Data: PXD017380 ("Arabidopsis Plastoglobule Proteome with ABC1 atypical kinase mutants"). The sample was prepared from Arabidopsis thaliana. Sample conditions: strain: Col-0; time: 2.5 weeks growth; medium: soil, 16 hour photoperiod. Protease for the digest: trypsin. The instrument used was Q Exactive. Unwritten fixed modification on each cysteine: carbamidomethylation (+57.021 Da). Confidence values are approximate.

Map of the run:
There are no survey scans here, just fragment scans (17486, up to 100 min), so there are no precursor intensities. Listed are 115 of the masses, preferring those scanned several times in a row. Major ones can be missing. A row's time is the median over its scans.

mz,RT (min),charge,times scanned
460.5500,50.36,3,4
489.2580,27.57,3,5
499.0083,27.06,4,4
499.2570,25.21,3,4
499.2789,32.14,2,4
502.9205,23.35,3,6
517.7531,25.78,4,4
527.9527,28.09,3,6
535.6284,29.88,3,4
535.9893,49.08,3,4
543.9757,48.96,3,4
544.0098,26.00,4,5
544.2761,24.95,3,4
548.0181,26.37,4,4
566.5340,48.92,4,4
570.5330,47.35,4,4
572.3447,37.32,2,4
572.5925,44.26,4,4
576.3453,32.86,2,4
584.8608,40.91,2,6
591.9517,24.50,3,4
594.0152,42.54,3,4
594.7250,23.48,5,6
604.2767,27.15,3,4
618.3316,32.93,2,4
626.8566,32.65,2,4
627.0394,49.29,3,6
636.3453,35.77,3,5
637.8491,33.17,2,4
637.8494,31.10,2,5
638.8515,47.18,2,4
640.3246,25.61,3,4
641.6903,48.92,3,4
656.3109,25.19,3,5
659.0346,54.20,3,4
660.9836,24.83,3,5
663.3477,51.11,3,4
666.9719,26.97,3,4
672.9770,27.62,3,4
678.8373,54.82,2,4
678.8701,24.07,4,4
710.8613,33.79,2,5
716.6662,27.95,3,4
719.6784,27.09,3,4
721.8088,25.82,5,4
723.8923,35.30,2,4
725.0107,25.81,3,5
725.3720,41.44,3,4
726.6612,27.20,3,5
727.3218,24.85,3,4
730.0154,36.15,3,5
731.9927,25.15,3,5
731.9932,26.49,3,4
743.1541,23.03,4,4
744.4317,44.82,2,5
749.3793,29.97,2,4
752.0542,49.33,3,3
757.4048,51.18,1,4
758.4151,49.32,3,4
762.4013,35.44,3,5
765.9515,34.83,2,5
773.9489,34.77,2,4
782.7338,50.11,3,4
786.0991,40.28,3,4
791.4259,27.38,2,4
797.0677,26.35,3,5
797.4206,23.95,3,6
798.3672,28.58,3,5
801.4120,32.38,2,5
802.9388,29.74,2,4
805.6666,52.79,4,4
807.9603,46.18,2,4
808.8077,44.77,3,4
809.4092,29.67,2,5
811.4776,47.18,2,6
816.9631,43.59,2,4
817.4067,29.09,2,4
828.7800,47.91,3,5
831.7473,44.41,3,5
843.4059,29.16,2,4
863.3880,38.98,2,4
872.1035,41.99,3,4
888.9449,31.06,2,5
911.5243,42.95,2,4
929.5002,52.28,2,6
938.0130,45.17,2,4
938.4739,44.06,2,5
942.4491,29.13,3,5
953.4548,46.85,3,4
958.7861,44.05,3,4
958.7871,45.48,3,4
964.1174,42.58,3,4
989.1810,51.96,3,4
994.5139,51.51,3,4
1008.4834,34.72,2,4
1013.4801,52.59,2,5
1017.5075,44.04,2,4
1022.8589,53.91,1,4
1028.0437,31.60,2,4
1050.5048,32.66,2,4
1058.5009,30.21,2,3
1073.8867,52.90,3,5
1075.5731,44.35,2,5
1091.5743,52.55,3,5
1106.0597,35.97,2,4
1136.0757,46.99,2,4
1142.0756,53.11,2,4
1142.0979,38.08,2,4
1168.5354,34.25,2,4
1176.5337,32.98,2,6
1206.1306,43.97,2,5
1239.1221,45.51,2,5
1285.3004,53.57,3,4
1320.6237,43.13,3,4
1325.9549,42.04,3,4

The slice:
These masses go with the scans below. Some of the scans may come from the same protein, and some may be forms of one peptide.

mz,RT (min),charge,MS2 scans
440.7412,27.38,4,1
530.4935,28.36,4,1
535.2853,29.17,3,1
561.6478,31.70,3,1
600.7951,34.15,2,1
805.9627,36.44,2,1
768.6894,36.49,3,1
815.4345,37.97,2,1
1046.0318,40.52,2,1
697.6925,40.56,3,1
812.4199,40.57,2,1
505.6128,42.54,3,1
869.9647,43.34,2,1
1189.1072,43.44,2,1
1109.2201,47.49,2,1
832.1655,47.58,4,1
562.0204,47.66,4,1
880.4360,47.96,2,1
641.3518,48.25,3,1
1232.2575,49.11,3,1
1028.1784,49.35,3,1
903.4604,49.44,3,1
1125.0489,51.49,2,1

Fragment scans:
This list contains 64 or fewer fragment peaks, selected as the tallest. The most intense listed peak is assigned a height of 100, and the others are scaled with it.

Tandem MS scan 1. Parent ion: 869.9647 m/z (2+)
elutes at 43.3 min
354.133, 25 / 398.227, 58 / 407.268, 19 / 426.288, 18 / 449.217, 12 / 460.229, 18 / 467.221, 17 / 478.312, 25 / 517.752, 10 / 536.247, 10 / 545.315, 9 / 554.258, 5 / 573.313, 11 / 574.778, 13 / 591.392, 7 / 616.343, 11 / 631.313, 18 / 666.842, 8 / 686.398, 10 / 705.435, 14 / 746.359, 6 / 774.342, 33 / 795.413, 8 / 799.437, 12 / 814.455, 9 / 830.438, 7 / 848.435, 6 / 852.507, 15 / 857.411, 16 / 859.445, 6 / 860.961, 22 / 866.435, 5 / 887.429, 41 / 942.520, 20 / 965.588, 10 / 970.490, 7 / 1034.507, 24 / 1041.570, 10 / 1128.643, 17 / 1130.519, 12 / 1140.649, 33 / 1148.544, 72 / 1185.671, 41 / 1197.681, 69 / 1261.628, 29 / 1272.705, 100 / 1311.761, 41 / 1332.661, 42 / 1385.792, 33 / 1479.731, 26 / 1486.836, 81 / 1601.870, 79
What each peak is: y3+ +FLK at 407.268, y4+ +A at 478.312, y5+ +I at 591.392, y6+ +N at 705.435, y7+ +F at 852.507, y8+ +L at 965.588, y9+ +Y at 1128.643, y10+ +G at 1185.671, y11+ +S at 1272.705, y12+ +I at 1385.792, y13+ +T at 1486.836, y14+ +D at 1601.870, b4+ at 467.221, b5+ +S at 554.258, b7+ +GY at 774.342, b8+ +L at 887.429, b9+ +F at 1034.507, b9++ at 517.752, b10+ +N at 1148.544, b10++ at 574.778, b11+ +I at 1261.628, b11++ at 631.313, b12+ +A at 1332.661, b12++ at 666.842, b13+ +F at 1479.731, b4-H2O+ at 449.217, b5-H2O+ at 536.247, b10-H2O+ at 1130.519, p-H2O++ at 860.961
Match: HDTISGYLFNIAFLK
Confidence: 0.99
Source protein: SOUL heme-binding family protein (HBP5, F4K452)

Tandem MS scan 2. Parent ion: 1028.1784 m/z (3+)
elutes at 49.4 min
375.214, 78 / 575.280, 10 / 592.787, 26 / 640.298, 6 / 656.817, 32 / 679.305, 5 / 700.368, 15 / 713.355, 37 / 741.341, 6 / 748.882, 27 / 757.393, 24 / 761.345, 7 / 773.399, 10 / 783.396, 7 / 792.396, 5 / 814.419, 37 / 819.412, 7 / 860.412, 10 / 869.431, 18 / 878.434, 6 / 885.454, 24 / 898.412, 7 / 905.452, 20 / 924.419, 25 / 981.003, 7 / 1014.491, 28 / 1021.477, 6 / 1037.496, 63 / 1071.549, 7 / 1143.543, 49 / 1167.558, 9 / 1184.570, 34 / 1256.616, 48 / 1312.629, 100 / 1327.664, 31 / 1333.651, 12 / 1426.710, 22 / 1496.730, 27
What each peak is: y6+ at 700.368, y7+ +G at 757.393, y8+ +G at 814.419, y9+ +A at 885.454, y10+ +E at 1014.491, y11+ +E at 1143.543, y12+ +I at 1256.616, y13+ +A at 1327.664, b5+ at 575.280, b8+ +YAD at 924.419, b9+ +L at 1037.496, b10+ +F at 1184.570, b11+ +Q at 1312.629, b13+ +LA at 1496.730, y21-NH3++ at 1071.549, b10-NH3+ at 1167.558
Match: YPNISYADLFQLASATAIEEAGGPDIPMK
Confidence: 0.98
Source protein: L-ascorbate peroxidase T, chloroplastic (APXT, Q42593)

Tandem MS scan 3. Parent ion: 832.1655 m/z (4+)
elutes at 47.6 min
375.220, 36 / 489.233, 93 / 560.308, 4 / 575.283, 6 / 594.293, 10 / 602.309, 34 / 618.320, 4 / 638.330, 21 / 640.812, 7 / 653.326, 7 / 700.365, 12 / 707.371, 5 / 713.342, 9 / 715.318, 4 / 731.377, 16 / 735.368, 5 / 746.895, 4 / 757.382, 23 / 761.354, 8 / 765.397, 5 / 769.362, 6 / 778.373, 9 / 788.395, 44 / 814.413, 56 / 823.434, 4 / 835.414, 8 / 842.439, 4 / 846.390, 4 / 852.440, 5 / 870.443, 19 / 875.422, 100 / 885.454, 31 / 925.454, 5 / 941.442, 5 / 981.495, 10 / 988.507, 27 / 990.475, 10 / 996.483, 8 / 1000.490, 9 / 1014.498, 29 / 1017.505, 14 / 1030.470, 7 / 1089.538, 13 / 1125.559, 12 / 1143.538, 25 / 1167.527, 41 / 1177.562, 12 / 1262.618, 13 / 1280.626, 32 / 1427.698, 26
Against scan 2, this peptide measures about 243.12 Da heavier. Recurring here: scan 2's y6+, y7+, y8+, y9+, y10+ and y11+. Moved by the same mass: that scan's b8+ to 1167.527 (b10+ here), b9+ to 1280.626 (b11+ here), b10+ to 1427.698 (b12+ here).
What each peak is: y6+ at 700.365, y7+ +G at 757.382, y8+ +G at 814.413, y9+ +A at 885.454, y10+ +E at 1014.498, y11+ +E at 1143.538, b6+ at 731.377, b10+ at 1167.527, b11+ +L at 1280.626, b11++ at 640.812, b12+ +F at 1427.698, b13++ +Q at 778.373, b15++ +LA at 870.443, y10-H2O+ at 996.483, b11-H2O+ at 1262.618, b13-H2O++ at 769.362, internal PNISY at 575.283
Match: DKYPNISYADLFQLASATAIEEAGGPDIPMK
Confidence: 0.90
Source protein: L-ascorbate peroxidase T, chloroplastic (APXT, Q42593)
Probably co-isolated: YFSPVYLFDEGSTISWIPCGR, charge 3, m/z 832.07; its peaks: b5+ at 594.293, y5+ at 602.309, y7+ at 875.422, y8+ at 988.507, b8+ at 1017.505

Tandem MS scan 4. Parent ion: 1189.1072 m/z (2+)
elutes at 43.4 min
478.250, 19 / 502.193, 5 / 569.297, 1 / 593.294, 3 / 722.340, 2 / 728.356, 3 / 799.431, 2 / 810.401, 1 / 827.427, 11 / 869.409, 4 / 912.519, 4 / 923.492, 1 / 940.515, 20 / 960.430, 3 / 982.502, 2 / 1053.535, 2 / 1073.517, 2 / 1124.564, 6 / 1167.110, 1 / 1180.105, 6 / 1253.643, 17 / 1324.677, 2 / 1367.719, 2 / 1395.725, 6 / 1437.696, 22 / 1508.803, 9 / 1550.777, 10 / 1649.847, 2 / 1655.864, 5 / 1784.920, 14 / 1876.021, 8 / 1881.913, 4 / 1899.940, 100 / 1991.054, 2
What each peak is: y5+ at 593.294, y6+ +E at 722.340, y7+ +F at 869.409, y8+ +L at 982.502, y9+ +A at 1053.535, y10+ +A at 1124.564, y13+ +PTD at 1437.696, y14+ +L at 1550.777, y15+ +V at 1649.847, y17+ +LL at 1876.021, y18+ +D at 1991.054, b4+ at 502.193, b6+ +LL at 728.356, b7+ +V at 827.427, b8+ +L at 940.515, b11+ +PTD at 1253.643, b12+ +A at 1324.677, b13+ +A at 1395.725, b14+ +L at 1508.803, b15+ +F at 1655.864, b16+ +E at 1784.920, b17+ +D at 1899.940, b7-NH3+ at 810.401, b8-NH3+ at 923.492, b17-H2O+ at 1881.913, a7+ at 799.431, a8+ at 912.519, a13+ at 1367.719, p-H2O++ at 1180.105, internal PTDAAL at 569.297
Match: RDDDLLVLPTDAALFEDPSFK
Confidence: 0.99
Source protein: L-ascorbate peroxidase T, chloroplastic (APXT, Q42593)

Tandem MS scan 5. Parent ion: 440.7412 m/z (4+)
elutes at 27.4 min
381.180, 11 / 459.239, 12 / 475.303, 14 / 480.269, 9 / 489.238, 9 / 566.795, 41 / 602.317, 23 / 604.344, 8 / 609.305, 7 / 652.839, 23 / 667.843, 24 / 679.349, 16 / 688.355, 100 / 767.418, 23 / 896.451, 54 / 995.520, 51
What each peak is: y4+ at 475.303, y5+ +E at 604.344, y6+ +Y at 767.418, y7+ +E at 896.451, y8+ +V at 995.520, y9++ +H at 566.795, y10++ +A at 602.317, y11++ +T at 652.839, y12++ +A at 688.355, y12+++ at 459.239, y12-H2O++ at 679.349
Match: GITIATAHVEYETAKR
Confidence: 0.99
Source protein: Elongation factor Tu, mitochondrial (TUFA, Q9ZT91)

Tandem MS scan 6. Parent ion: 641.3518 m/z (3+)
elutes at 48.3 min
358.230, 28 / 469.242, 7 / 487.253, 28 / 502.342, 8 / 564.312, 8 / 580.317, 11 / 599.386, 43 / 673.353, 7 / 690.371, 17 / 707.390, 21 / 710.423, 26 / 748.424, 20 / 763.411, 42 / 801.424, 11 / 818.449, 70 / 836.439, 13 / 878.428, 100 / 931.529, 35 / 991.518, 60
What each peak is: y5+ at 487.253, y7+ +YI at 763.411, y8+ +D at 878.428, y9+ +L at 991.518, b6+ at 690.371, b7+ +Q at 818.449, b8+ +I at 931.529, b10++ +LD at 580.317, y5-H2O+ at 469.242, b6-NH3+ at 673.353, b7-NH3+ at 801.424
Match: KISFVDQILDYIEGGPK
Confidence: 0.90
Source protein: NAD(P)-binding domain-containing protein (C24_LOCUS6187, A0A5S9WTS3)

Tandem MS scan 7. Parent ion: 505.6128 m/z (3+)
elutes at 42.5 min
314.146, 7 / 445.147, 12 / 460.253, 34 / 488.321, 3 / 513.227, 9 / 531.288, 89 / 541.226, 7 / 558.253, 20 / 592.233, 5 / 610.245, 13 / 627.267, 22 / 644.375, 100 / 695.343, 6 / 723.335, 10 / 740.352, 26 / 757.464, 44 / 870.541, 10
What each peak is: y4+ at 460.253, y5+ +A at 531.288, y6+ +I at 644.375, y7+ +I at 757.464, y8+ +I at 870.541, b5+ at 558.253, b5-NH3+ at 541.226, b6-H2O+ at 627.267, b7-H2O+ at 740.352
Match: SQDNISIIIADLGR
Confidence: 0.90
Source protein: Protein phosphatase 2C 57 (PPH1, P49599)

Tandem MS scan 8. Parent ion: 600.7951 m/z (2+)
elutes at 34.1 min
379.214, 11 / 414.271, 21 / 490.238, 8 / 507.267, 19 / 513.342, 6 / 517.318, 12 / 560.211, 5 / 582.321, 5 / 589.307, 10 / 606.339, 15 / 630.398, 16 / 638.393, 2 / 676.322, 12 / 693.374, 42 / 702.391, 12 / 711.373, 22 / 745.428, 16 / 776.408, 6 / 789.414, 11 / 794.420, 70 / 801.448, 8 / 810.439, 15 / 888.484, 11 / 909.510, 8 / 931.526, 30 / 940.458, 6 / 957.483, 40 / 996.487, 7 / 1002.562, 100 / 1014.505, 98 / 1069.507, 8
What each peak is: y3+ +GFR at 379.214, y4+ +Q at 507.267, y5+ +V at 606.339, y6+ +S at 693.374, y7+ +T at 794.420, y8+ +Y at 957.483, y9+ +G at 1014.505, y4-NH3+ at 490.238, y5-NH3+ at 589.307, y7-H2O+ at 776.408, y8-NH3+ at 940.458, y9-H2O+ at 996.487
Match: WGYTSVQGFR
Confidence: 0.99
Source protein: Protein phosphatase 2C 57 (PPH1, P49599)

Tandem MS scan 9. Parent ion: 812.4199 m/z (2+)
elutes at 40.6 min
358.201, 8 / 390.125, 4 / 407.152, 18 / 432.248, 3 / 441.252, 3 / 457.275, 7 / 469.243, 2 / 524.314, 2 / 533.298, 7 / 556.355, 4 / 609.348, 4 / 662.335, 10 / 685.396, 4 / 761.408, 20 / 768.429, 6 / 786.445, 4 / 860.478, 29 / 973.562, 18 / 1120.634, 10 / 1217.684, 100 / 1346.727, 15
What each peak is: y4+ at 432.248, y5+ +T at 533.298, y6+ +E at 662.335, y7+ +V at 761.408, y8+ +V at 860.478, y9+ +I at 973.562, y10+ +F at 1120.634, y11+ +P at 1217.684, y11++ at 609.348, y12+ +E at 1346.727, internal PFIVV at 556.355, internal PFIVVE at 685.396
Match: NYEPFIVVETIGDK
Confidence: 0.99
Source protein: SOUL heme-binding family protein (HBP5, F4K452)

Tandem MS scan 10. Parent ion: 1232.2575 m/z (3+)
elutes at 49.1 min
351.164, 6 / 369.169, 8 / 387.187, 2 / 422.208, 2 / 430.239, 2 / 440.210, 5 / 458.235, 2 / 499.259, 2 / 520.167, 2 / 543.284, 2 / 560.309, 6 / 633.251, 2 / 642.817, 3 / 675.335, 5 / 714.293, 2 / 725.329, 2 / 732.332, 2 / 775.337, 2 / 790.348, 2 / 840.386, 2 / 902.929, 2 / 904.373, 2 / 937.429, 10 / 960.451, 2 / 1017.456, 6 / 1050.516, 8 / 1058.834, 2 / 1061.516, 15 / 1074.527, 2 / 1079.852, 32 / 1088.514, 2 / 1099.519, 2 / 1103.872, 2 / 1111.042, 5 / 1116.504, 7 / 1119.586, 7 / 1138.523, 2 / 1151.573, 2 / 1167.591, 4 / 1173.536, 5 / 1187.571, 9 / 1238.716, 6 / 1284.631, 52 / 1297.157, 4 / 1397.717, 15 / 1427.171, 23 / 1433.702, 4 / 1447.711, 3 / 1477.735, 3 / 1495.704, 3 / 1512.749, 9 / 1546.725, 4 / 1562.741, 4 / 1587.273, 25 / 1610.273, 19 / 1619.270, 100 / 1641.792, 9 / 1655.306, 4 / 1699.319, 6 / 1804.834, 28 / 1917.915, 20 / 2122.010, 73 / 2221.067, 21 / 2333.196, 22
What each peak is: y5+ at 560.309, y6+ +D at 675.335, y7+ +D at 790.348, y8+ +F at 937.429, y9+ +L at 1050.516, y10+ +H at 1187.571, y11+ +P at 1284.631, y11++ at 642.817, y12+ +L at 1397.717, y13+ +D at 1512.749, y14+ +E at 1641.792, y15+ +Y at 1804.834, y15++ at 902.929, y16+ +L at 1917.915, y18+ +GF at 2122.010, y18++ at 1061.516, y19+ +V at 2221.067, y19++ at 1111.042, y20++ +L at 1167.591, y24++ at 1427.171, y28++ at 1619.270, b4+ at 387.187, y5-NH3+ at 543.284, y13-NH3+ at 1495.704, y28-CH4SO++ at 1587.273, y28-H2O++ at 1610.273, b5-H2O+ at 440.210, internal PHLFDD at 725.329
Match: EVASAPSTVNM[Oxidation]EELVGFLYEDLPHLFDDQGIDK
Confidence: 0.99
Source protein: SOUL heme-binding family protein (HBP5, F4K452)

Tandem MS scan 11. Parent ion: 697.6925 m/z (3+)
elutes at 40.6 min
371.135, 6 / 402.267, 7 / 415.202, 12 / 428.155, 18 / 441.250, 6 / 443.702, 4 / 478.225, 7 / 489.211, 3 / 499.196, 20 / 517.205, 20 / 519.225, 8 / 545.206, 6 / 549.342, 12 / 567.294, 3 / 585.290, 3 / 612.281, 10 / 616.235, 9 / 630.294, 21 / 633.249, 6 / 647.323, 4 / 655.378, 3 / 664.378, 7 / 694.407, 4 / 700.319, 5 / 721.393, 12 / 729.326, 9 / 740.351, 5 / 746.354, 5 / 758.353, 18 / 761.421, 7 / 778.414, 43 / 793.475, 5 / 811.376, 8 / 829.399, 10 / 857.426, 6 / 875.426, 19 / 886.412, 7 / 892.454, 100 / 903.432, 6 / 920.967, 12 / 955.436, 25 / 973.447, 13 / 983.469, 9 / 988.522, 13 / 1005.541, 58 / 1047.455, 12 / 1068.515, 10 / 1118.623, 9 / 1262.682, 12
What each peak is: y4+ at 402.267, y5+ +F at 549.342, y7+ +GD at 721.393, y8+ +G at 778.414, y9+ +N at 892.454, y10+ +L at 1005.541, y11+ +L at 1118.623, y13+ +GS at 1262.682, b5+ at 517.205, b6+ +L at 630.294, b7+ +Q at 758.353, b8+ +A at 829.399, b9+ +G at 886.412, b10+ +S at 973.447, y9-NH3+ at 875.426, y10-NH3+ at 988.522, b3-H2O+ at 371.135, b5-H2O+ at 499.196, b6-H2O+ at 612.281, b7-H2O+ at 740.351, b8-H2O+ at 811.376, b10-H2O+ at 955.436, b11-H2O+ at 1068.515, a5+ at 489.211
Match: ECVGALQAGSLLNGGDFAAIK
Confidence: 0.99
Source protein: Protein phosphatase 2C 57 (PPH1, P49599)

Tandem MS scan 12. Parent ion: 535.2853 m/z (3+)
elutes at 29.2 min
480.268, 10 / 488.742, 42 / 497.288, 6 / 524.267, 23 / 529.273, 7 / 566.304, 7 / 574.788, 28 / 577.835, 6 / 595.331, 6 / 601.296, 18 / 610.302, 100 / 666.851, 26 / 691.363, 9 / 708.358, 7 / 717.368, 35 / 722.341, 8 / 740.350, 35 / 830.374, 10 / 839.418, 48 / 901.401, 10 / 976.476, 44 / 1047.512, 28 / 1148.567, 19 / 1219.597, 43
Against scan 5, the neutral mass is about 156.10 Da lighter. Moved by the same mass, divided by the ion's charge: scan 5's y7+ to 740.350 (y6+ here), y8+ to 839.418 (y7+ here), y9++ to 488.742 (y8++ here), y10++ to 524.267 (y9++ here), y11++ to 574.788 (y10++ here).
What each peak is: y6+ at 740.350, y7+ +V at 839.418, y8+ +H at 976.476, y8++ at 488.742, y9+ +A at 1047.512, y9++ at 524.267, y10+ +T at 1148.567, y10++ at 574.788, y11+ +A at 1219.597, y11++ at 610.302, y12++ +I at 666.851, y13++ +T at 717.368, y6-H2O+ at 722.341, y11-H2O++ at 601.296, y13-H2O++ at 708.358, p-H2O+++ at 529.273
Match: GITIATAHVEYETAK
Confidence: 0.99
Source protein: Elongation factor Tu, mitochondrial (TUFA, Q9ZT91)

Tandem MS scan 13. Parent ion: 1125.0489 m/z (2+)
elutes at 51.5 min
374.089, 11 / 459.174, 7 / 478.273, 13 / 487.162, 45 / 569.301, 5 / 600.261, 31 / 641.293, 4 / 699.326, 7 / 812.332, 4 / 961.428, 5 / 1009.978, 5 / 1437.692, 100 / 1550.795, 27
What each peak is: y4+ at 478.273, y13+ at 1437.692, y14+ +L at 1550.795, b3+ +[Formyl]-DDD at 374.089, b5+ +LL at 600.261, b6+ +V at 699.326, internal PTDAAL at 569.301
Match: [Formyl]-DDDLLVLPTDAALFEDPSFK
Confidence: 0.25
Source protein: L-ascorbate peroxidase T, chloroplastic (APXT, Q42593), if the peptide is right

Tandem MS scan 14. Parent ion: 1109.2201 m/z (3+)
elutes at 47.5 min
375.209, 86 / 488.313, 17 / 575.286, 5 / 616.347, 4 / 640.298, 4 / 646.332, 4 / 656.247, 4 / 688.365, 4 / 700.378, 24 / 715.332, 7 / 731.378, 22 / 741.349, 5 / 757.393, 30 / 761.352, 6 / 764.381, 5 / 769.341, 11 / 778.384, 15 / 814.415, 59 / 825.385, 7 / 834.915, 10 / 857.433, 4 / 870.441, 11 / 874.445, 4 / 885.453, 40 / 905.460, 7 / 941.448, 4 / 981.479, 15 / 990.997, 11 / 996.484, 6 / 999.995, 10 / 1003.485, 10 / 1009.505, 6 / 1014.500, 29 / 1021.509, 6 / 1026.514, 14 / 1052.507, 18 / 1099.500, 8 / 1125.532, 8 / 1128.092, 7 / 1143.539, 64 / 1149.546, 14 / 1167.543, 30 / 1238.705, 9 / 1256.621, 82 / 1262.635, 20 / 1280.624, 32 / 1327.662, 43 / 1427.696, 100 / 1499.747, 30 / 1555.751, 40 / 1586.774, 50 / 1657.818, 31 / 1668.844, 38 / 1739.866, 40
Same neutral mass as scan 3, in a different charge state and at about the same time. Shared peaks include that scan's b13++, b15++, y6+, y7+, y8+, y9+, y10+ and y11+.
What each peak is: y3+ +PMK at 375.209, y6+ +PDI at 700.378, y7+ +G at 757.393, y8+ +G at 814.415, y9+ +A at 885.453, y10+ +E at 1014.500, y11+ +E at 1143.539, y12+ +I at 1256.621, y13+ +A at 1327.662, y15+ +AT at 1499.747, y16+ +S at 1586.774, y17+ +A at 1657.818, b6+ at 731.378, b8+ +SY at 981.479, b9+ +A at 1052.507, b10+ +D at 1167.543, b11+ +L at 1280.624, b12+ +F at 1427.696, b13+ +Q at 1555.751, b13++ at 778.384, b14+ +L at 1668.844, b14++ at 834.915, b15+ +A at 1739.866, b15++ at 870.441, b18++ +SAT at 999.995, y10-H2O+ at 996.484, y11-H2O+ at 1125.532, b18-H2O++ at 990.997, b19-H2O++ at 1026.514, internal PNISY at 575.286
Match: DKYPNISYADLFQLASATAIEEAGGPDIPMK
Confidence: 0.99
Source protein: L-ascorbate peroxidase T, chloroplastic (APXT, Q42593)

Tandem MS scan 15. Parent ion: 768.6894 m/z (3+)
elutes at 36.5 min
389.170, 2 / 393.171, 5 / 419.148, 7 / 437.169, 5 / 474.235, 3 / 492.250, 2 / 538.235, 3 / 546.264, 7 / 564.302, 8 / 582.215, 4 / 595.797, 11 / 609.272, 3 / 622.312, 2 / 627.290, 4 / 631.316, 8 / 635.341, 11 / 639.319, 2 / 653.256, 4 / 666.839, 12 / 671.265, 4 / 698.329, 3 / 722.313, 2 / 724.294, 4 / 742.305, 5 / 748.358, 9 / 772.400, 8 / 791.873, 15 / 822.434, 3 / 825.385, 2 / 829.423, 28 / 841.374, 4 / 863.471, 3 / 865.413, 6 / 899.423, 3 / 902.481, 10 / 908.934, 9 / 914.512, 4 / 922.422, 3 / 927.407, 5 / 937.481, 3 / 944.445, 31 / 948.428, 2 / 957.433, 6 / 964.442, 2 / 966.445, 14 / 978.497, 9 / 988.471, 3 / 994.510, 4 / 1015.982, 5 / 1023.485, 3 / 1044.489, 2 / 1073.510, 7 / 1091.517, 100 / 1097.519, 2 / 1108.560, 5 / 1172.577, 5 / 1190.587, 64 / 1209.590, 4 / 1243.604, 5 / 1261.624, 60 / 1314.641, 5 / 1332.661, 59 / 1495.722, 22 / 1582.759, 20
What each peak is: y6+ at 564.302, y7+ +A at 635.341, y8+ +H at 772.400, y9+ +G at 829.423, y10+ +D at 944.445, y11+ +F at 1091.517, y11++ at 546.264, y12+ +V at 1190.587, y12++ at 595.797, y13+ +A at 1261.624, y13++ at 631.316, y14+ +A at 1332.661, y14++ at 666.839, y15+ +Y at 1495.722, y15++ at 748.358, y16+ +S at 1582.759, y17++ +F at 865.413, y18++ +S at 908.934, y19++ +D at 966.445, y20++ +V at 1015.982, y11-H2O+ at 1073.510, y12-H2O+ at 1172.577, y13-H2O+ at 1243.604, y13-H2O++ at 622.312, y14-H2O+ at 1314.641, y19-H2O++ at 957.433, internal DSFS at 437.169
Match: SDAVDSFSYAAVFDGHAGSSSVK
Confidence: 0.99
Source protein: Protein phosphatase 2C 57 (PPH1, P49599)

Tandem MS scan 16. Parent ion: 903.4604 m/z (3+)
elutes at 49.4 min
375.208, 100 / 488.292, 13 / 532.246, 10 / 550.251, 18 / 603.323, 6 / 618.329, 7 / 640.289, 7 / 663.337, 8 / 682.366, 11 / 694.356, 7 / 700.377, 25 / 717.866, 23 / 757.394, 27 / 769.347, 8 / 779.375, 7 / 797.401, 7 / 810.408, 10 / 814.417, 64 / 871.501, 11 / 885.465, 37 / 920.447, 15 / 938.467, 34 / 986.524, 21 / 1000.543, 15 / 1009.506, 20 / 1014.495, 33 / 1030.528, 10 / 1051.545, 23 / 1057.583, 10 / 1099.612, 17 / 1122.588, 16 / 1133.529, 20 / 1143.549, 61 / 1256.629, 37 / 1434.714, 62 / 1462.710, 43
Compared with scan 2, this peptide measures about 374.15 Da lighter. The peaks in common include that scan's y6+, y7+, y8+, y10+, y11+ and y12+. Shifted by that mass: that scan's b9+ to 663.337 (b6+ here), b10+ to 810.408 (b7+ here), b11+ to 938.467 (b8+ here), b13+ to 1122.588 (b10+ here).
What each peak is: y3+ +PMK at 375.208, y4+ +I at 488.292, y5+ +D at 603.323, y6+ +P at 700.377, y7+ +G at 757.394, y8+ +G at 814.417, y10+ +EA at 1014.495, y11+ +E at 1143.549, y12+ +I at 1256.629, b5+ at 550.251, b6+ +L at 663.337, b7+ +F at 810.408, b8+ +Q at 938.467, b9+ +L at 1051.545, b10+ +A at 1122.588, y6-H2O+ at 682.366, b5-H2O+ at 532.246, b8-H2O+ at 920.447
Match: ISYADLFQLASATAIEEAGGPDIPMK
Confidence: 0.99
Source protein: L-ascorbate peroxidase T, chloroplastic (APXT, Q42593)

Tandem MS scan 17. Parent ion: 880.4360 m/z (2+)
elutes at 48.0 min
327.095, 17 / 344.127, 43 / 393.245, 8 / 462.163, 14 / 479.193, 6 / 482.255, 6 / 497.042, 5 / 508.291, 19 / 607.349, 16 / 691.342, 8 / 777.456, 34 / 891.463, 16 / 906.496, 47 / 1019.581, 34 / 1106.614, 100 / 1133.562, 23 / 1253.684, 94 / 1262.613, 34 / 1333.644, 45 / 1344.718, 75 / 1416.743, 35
What each peak is: y3+ +VFK at 393.245, y5+ +VD at 607.349, y7+ +GL at 777.456, y8+ +E at 906.496, y9+ +L at 1019.581, y10+ +S at 1106.614, y11+ +F at 1253.684, y12+ +Y at 1416.743, b3+ +NND at 344.127, b3-NH3+ at 327.095
Match: NNDYFSLEGLVDVFK
Confidence: 0.99
Source protein: SOUL heme-binding family protein (HBP5, F4K452)

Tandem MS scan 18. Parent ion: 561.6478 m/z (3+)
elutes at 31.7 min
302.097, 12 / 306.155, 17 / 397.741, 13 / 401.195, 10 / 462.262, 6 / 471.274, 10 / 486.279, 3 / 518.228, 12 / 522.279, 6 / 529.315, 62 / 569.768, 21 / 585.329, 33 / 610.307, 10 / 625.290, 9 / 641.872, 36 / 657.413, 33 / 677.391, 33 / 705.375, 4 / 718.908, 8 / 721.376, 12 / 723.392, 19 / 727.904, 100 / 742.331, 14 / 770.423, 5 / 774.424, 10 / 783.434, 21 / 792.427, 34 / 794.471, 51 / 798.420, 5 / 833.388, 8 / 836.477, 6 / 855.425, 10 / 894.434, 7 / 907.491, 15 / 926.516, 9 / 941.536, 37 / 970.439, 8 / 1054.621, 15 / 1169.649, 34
What each peak is: y5+ at 529.315, y6+ +K at 657.413, y7+ +H at 794.471, y7++ at 397.741, y8+ +F at 941.536, y8++ at 471.274, y9+ +L at 1054.621, y10+ +D at 1169.649, y10++ at 585.329, y11++ +I at 641.872, y12++ +A at 677.391, y13++ +T at 727.904, y14++ +E at 792.427, y8-H2O++ at 462.262, y13-H2O++ at 718.908, y14-H2O++ at 783.434
Match: VETAIDLFHKPSGIR
Confidence: 0.99
Source protein: Peptide chain release factor APG3, chloroplastic (APG3, Q8RX79)

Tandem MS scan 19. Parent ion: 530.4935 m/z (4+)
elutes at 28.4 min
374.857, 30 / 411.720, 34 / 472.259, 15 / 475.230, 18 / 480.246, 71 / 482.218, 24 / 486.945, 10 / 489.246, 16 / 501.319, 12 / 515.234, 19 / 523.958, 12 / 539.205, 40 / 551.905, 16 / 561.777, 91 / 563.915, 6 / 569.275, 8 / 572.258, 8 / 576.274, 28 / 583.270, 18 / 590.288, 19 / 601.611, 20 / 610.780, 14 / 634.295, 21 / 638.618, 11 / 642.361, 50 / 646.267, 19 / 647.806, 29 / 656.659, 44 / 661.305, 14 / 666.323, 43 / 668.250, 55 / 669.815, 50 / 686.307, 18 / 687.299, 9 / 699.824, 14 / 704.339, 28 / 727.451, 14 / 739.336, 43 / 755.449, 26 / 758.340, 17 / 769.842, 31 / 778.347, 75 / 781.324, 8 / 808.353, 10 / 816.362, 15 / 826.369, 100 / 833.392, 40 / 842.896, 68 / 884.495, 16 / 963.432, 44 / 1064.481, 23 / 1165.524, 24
What each peak is: y5+ at 569.275, y6+ +P at 666.323, y7++ +R at 411.720, y8++ +H at 480.246, y9++ +Y at 561.777, y9+++ at 374.857, y11++ +TD at 669.815, b5+ at 539.205, b6+ +E at 668.250, b7+ +L at 781.324, y10-NH3++ at 610.780, y11-NH3++ at 661.305, internal DYHR at 572.258
Match: SGQIEELTDYHRPYGSSR, carrying an aluminium ion in place of three protons (+23.958 Da) at an undetermined site
Confidence: 0.40
Source protein: Protein phosphatase 2C 57 (PPH1, P49599), if the peptide is right

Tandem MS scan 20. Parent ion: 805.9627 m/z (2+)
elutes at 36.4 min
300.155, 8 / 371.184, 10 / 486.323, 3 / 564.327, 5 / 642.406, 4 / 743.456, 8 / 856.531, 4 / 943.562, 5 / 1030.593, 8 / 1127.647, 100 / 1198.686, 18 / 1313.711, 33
What each peak is: y8+ at 856.531, y9+ +S at 943.562, y10+ +S at 1030.593, y11+ +P at 1127.647, y11++ at 564.327, y12+ +A at 1198.686, y13+ +D at 1313.711, internal AID at 300.155
Match: IAIDAPSSLTGVTPIR
Confidence: 0.99
Source protein: Protein phosphatase 2C 57 (PPH1, P49599)

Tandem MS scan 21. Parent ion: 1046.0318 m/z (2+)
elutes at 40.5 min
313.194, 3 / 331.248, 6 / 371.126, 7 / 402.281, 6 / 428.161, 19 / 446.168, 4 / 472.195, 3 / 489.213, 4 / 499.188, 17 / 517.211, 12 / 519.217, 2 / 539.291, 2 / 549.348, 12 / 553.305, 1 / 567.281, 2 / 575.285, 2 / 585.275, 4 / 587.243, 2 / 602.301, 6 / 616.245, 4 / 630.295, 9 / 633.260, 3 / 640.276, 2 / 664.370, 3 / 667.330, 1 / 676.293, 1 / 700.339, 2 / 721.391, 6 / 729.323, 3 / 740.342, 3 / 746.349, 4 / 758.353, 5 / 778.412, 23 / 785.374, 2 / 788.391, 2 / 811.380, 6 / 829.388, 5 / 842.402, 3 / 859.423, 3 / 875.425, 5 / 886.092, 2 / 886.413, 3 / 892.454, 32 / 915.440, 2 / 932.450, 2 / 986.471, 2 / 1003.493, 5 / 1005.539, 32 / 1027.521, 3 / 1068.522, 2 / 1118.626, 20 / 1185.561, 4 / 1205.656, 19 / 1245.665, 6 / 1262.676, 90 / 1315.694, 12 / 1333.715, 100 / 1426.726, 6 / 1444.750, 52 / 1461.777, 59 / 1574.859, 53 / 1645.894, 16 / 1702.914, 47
Same neutral mass as scan 11, at another charge and at about the same time. Shared peaks include scan 11's b8+, b9+, y7+, y8+, y9+, y10+, y11+ and y13+.
What each peak is: y6+ at 664.370, y7+ +G at 721.391, y8+ +G at 778.412, y9+ +N at 892.454, y10+ +L at 1005.539, y11+ +L at 1118.626, y12+ +S at 1205.656, y13+ +G at 1262.676, y14+ +A at 1333.715, y15+ +Q at 1461.777, y16+ +L at 1574.859, y17+ +A at 1645.894, y18+ +G at 1702.914, b4+ at 446.168, b5+ +A at 517.211, b6+ +L at 630.295, b7+ +Q at 758.353, b8+ +A at 829.388, b9+ +G at 886.413, y9-NH3+ at 875.425, y14-H2O+ at 1315.694, y15-NH3+ at 1444.750, b4-H2O+ at 428.161, b7-H2O+ at 740.342, b8-H2O+ at 811.380, b11-H2O+ at 1068.522, a5+ at 489.213, a6+ at 602.301
Match: ECVGALQAGSLLNGGDFAAIK
Confidence: 0.99
Source protein: Protein phosphatase 2C 57 (PPH1, P49599)

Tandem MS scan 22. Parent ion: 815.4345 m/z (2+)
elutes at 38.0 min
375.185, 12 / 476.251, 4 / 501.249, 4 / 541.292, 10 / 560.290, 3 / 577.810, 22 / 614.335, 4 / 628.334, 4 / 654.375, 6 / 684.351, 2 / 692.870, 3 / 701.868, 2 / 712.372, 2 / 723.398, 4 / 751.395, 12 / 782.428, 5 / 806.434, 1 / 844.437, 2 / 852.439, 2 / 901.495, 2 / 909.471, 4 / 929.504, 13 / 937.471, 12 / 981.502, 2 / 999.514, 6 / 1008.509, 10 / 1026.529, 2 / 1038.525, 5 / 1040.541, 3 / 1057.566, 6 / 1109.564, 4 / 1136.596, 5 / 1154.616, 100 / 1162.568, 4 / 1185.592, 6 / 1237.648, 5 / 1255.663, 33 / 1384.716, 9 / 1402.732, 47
What each peak is: y4+ at 541.292, y5+ +L at 654.375, y6+ +Q at 782.428, y7+ +F at 929.504, y8+ +Q at 1057.566, y9+ +P at 1154.616, y9++ at 577.810, y10+ +T at 1255.663, y10++ at 628.334, y11+ +F at 1402.732, y11++ at 701.868, b4+ at 476.251, y8-NH3+ at 1040.541, y10-H2O+ at 1237.648, y11-H2O+ at 1384.716, y11-H2O++ at 692.870, p-H2O++ at 806.434, internal PQFQ at 501.249, internal PQFQL at 614.335, internal PQFQLH at 751.395
Match: NIFTPQFQLHWAK
Confidence: 0.99
Source protein: SOUL heme-binding family protein (HBP5, F4K452)

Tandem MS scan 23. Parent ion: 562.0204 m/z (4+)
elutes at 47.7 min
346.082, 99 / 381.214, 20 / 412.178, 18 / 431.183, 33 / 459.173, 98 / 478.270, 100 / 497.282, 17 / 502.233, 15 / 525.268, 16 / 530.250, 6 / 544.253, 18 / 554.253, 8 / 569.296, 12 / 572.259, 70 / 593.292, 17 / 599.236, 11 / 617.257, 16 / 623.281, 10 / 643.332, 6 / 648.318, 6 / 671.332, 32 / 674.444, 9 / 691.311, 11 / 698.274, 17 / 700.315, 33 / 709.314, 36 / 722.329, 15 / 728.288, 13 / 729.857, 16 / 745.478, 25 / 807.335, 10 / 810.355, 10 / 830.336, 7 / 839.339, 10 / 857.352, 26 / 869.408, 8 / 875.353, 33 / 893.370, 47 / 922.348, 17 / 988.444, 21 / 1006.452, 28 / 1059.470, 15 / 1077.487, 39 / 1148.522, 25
What each peak is: y3+ +SFK at 381.214, y4+ +P at 478.270, y5+ +D at 593.292, y7+ +FE[Cation:Al] at 893.370, y8+ +L at 1006.452, y9+ +A at 1077.487, y10+ +A at 1148.522, b3+ +DDD at 346.082, b4+ +L at 459.173, b5+ +L at 572.259, b6+ +V at 671.332, y6-H2O+ at 728.288, y7-H2O+ at 875.353, y8-H2O+ at 988.444, y9-H2O+ at 1059.470, y9-H2O++ at 530.250, y11-H2O++ at 623.281, y13-H2O++ at 722.329, b5-H2O+ at 554.253, a6+ at 643.332, internal PTDAAL at 569.296
Match: DDDLLVLPTDAALFEDPSFK with an aluminium ion in place of three protons (+23.958 Da) (unlocalised)
Confidence: 0.90
Source protein: L-ascorbate peroxidase T, chloroplastic (APXT, Q42593)

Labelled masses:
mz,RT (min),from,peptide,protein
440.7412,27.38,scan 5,GITIATAHVEYETAKR,TUFA
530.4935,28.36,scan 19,"SGQIEELTDYHRPYGSSR, carrying an aluminium ion in place of three protons (+23.958 Da) at an undetermined site (only a guess)","PPH1, if the peptide is right"
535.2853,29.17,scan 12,GITIATAHVEYETAK,TUFA
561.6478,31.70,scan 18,VETAIDLFHKPSGIR,APG3
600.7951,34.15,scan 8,WGYTSVQGFR,PPH1
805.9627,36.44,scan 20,IAIDAPSSLTGVTPIR,PPH1
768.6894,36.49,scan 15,SDAVDSFSYAAVFDGHAGSSSVK,PPH1
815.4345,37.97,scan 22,NIFTPQFQLHWAK,HBP5
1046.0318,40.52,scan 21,ECVGALQAGSLLNGGDFAAIK,PPH1
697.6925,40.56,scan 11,ECVGALQAGSLLNGGDFAAIK,PPH1
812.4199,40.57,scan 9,NYEPFIVVETIGDK,HBP5
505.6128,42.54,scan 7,SQDNISIIIADLGR,PPH1
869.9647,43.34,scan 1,HDTISGYLFNIAFLK,HBP5
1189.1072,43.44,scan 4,RDDDLLVLPTDAALFEDPSFK,APXT
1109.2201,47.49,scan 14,DKYPNISYADLFQLASATAIEEAGGPDIPMK,APXT
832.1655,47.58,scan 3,DKYPNISYADLFQLASATAIEEAGGPDIPMK,APXT
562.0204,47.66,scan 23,DDDLLVLPTDAALFEDPSFK with an aluminium ion in place of three protons (+23.958 Da) (unlocalised),APXT
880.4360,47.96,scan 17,NNDYFSLEGLVDVFK,HBP5
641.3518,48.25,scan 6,KISFVDQILDYIEGGPK,NAD(P)-binding domain-containing protein (A0A5S9WTS3)
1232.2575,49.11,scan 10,EVASAPSTVNM[Oxidation]EELVGFLYEDLPHLFDDQGIDK,HBP5
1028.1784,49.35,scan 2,YPNISYADLFQLASATAIEEAGGPDIPMK,APXT
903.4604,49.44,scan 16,ISYADLFQLASATAIEEAGGPDIPMK,APXT
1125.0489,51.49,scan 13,[Formyl]-DDDLLVLPTDAALFEDPSFK (only a guess),"APXT, if the peptide is right"

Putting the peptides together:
- Scans 1, 9, 10, 17 and 22: 5 peptides of SOUL heme-binding family protein (HBP5, F4K452). These scans cover residues 51-83, 99-126, 181-195 and 223-236 of its 395 residues.
- Scans 2, 3, 4, 14, 16 and 23: 5 peptides of L-ascorbate peroxidase T, chloroplastic (APXT, Q42593). These scans cover residues 160-190 and 292-312 of its 426 residues. Scan 13 may belong here too.
- Scans 5 and 12: 2 peptides of Elongation factor Tu, mitochondrial (TUFA, Q9ZT91). These scans cover residues 115-130 of its 454 residues.
- Scans 7, 8, 11, 15, 20 and 21: 5 peptides of Protein phosphatase 2C 57 (PPH1, P49599). These scans cover residues 44-69, 80-102, 111-131 and 337-350 of its 388 residues. Scan 19 may belong here too.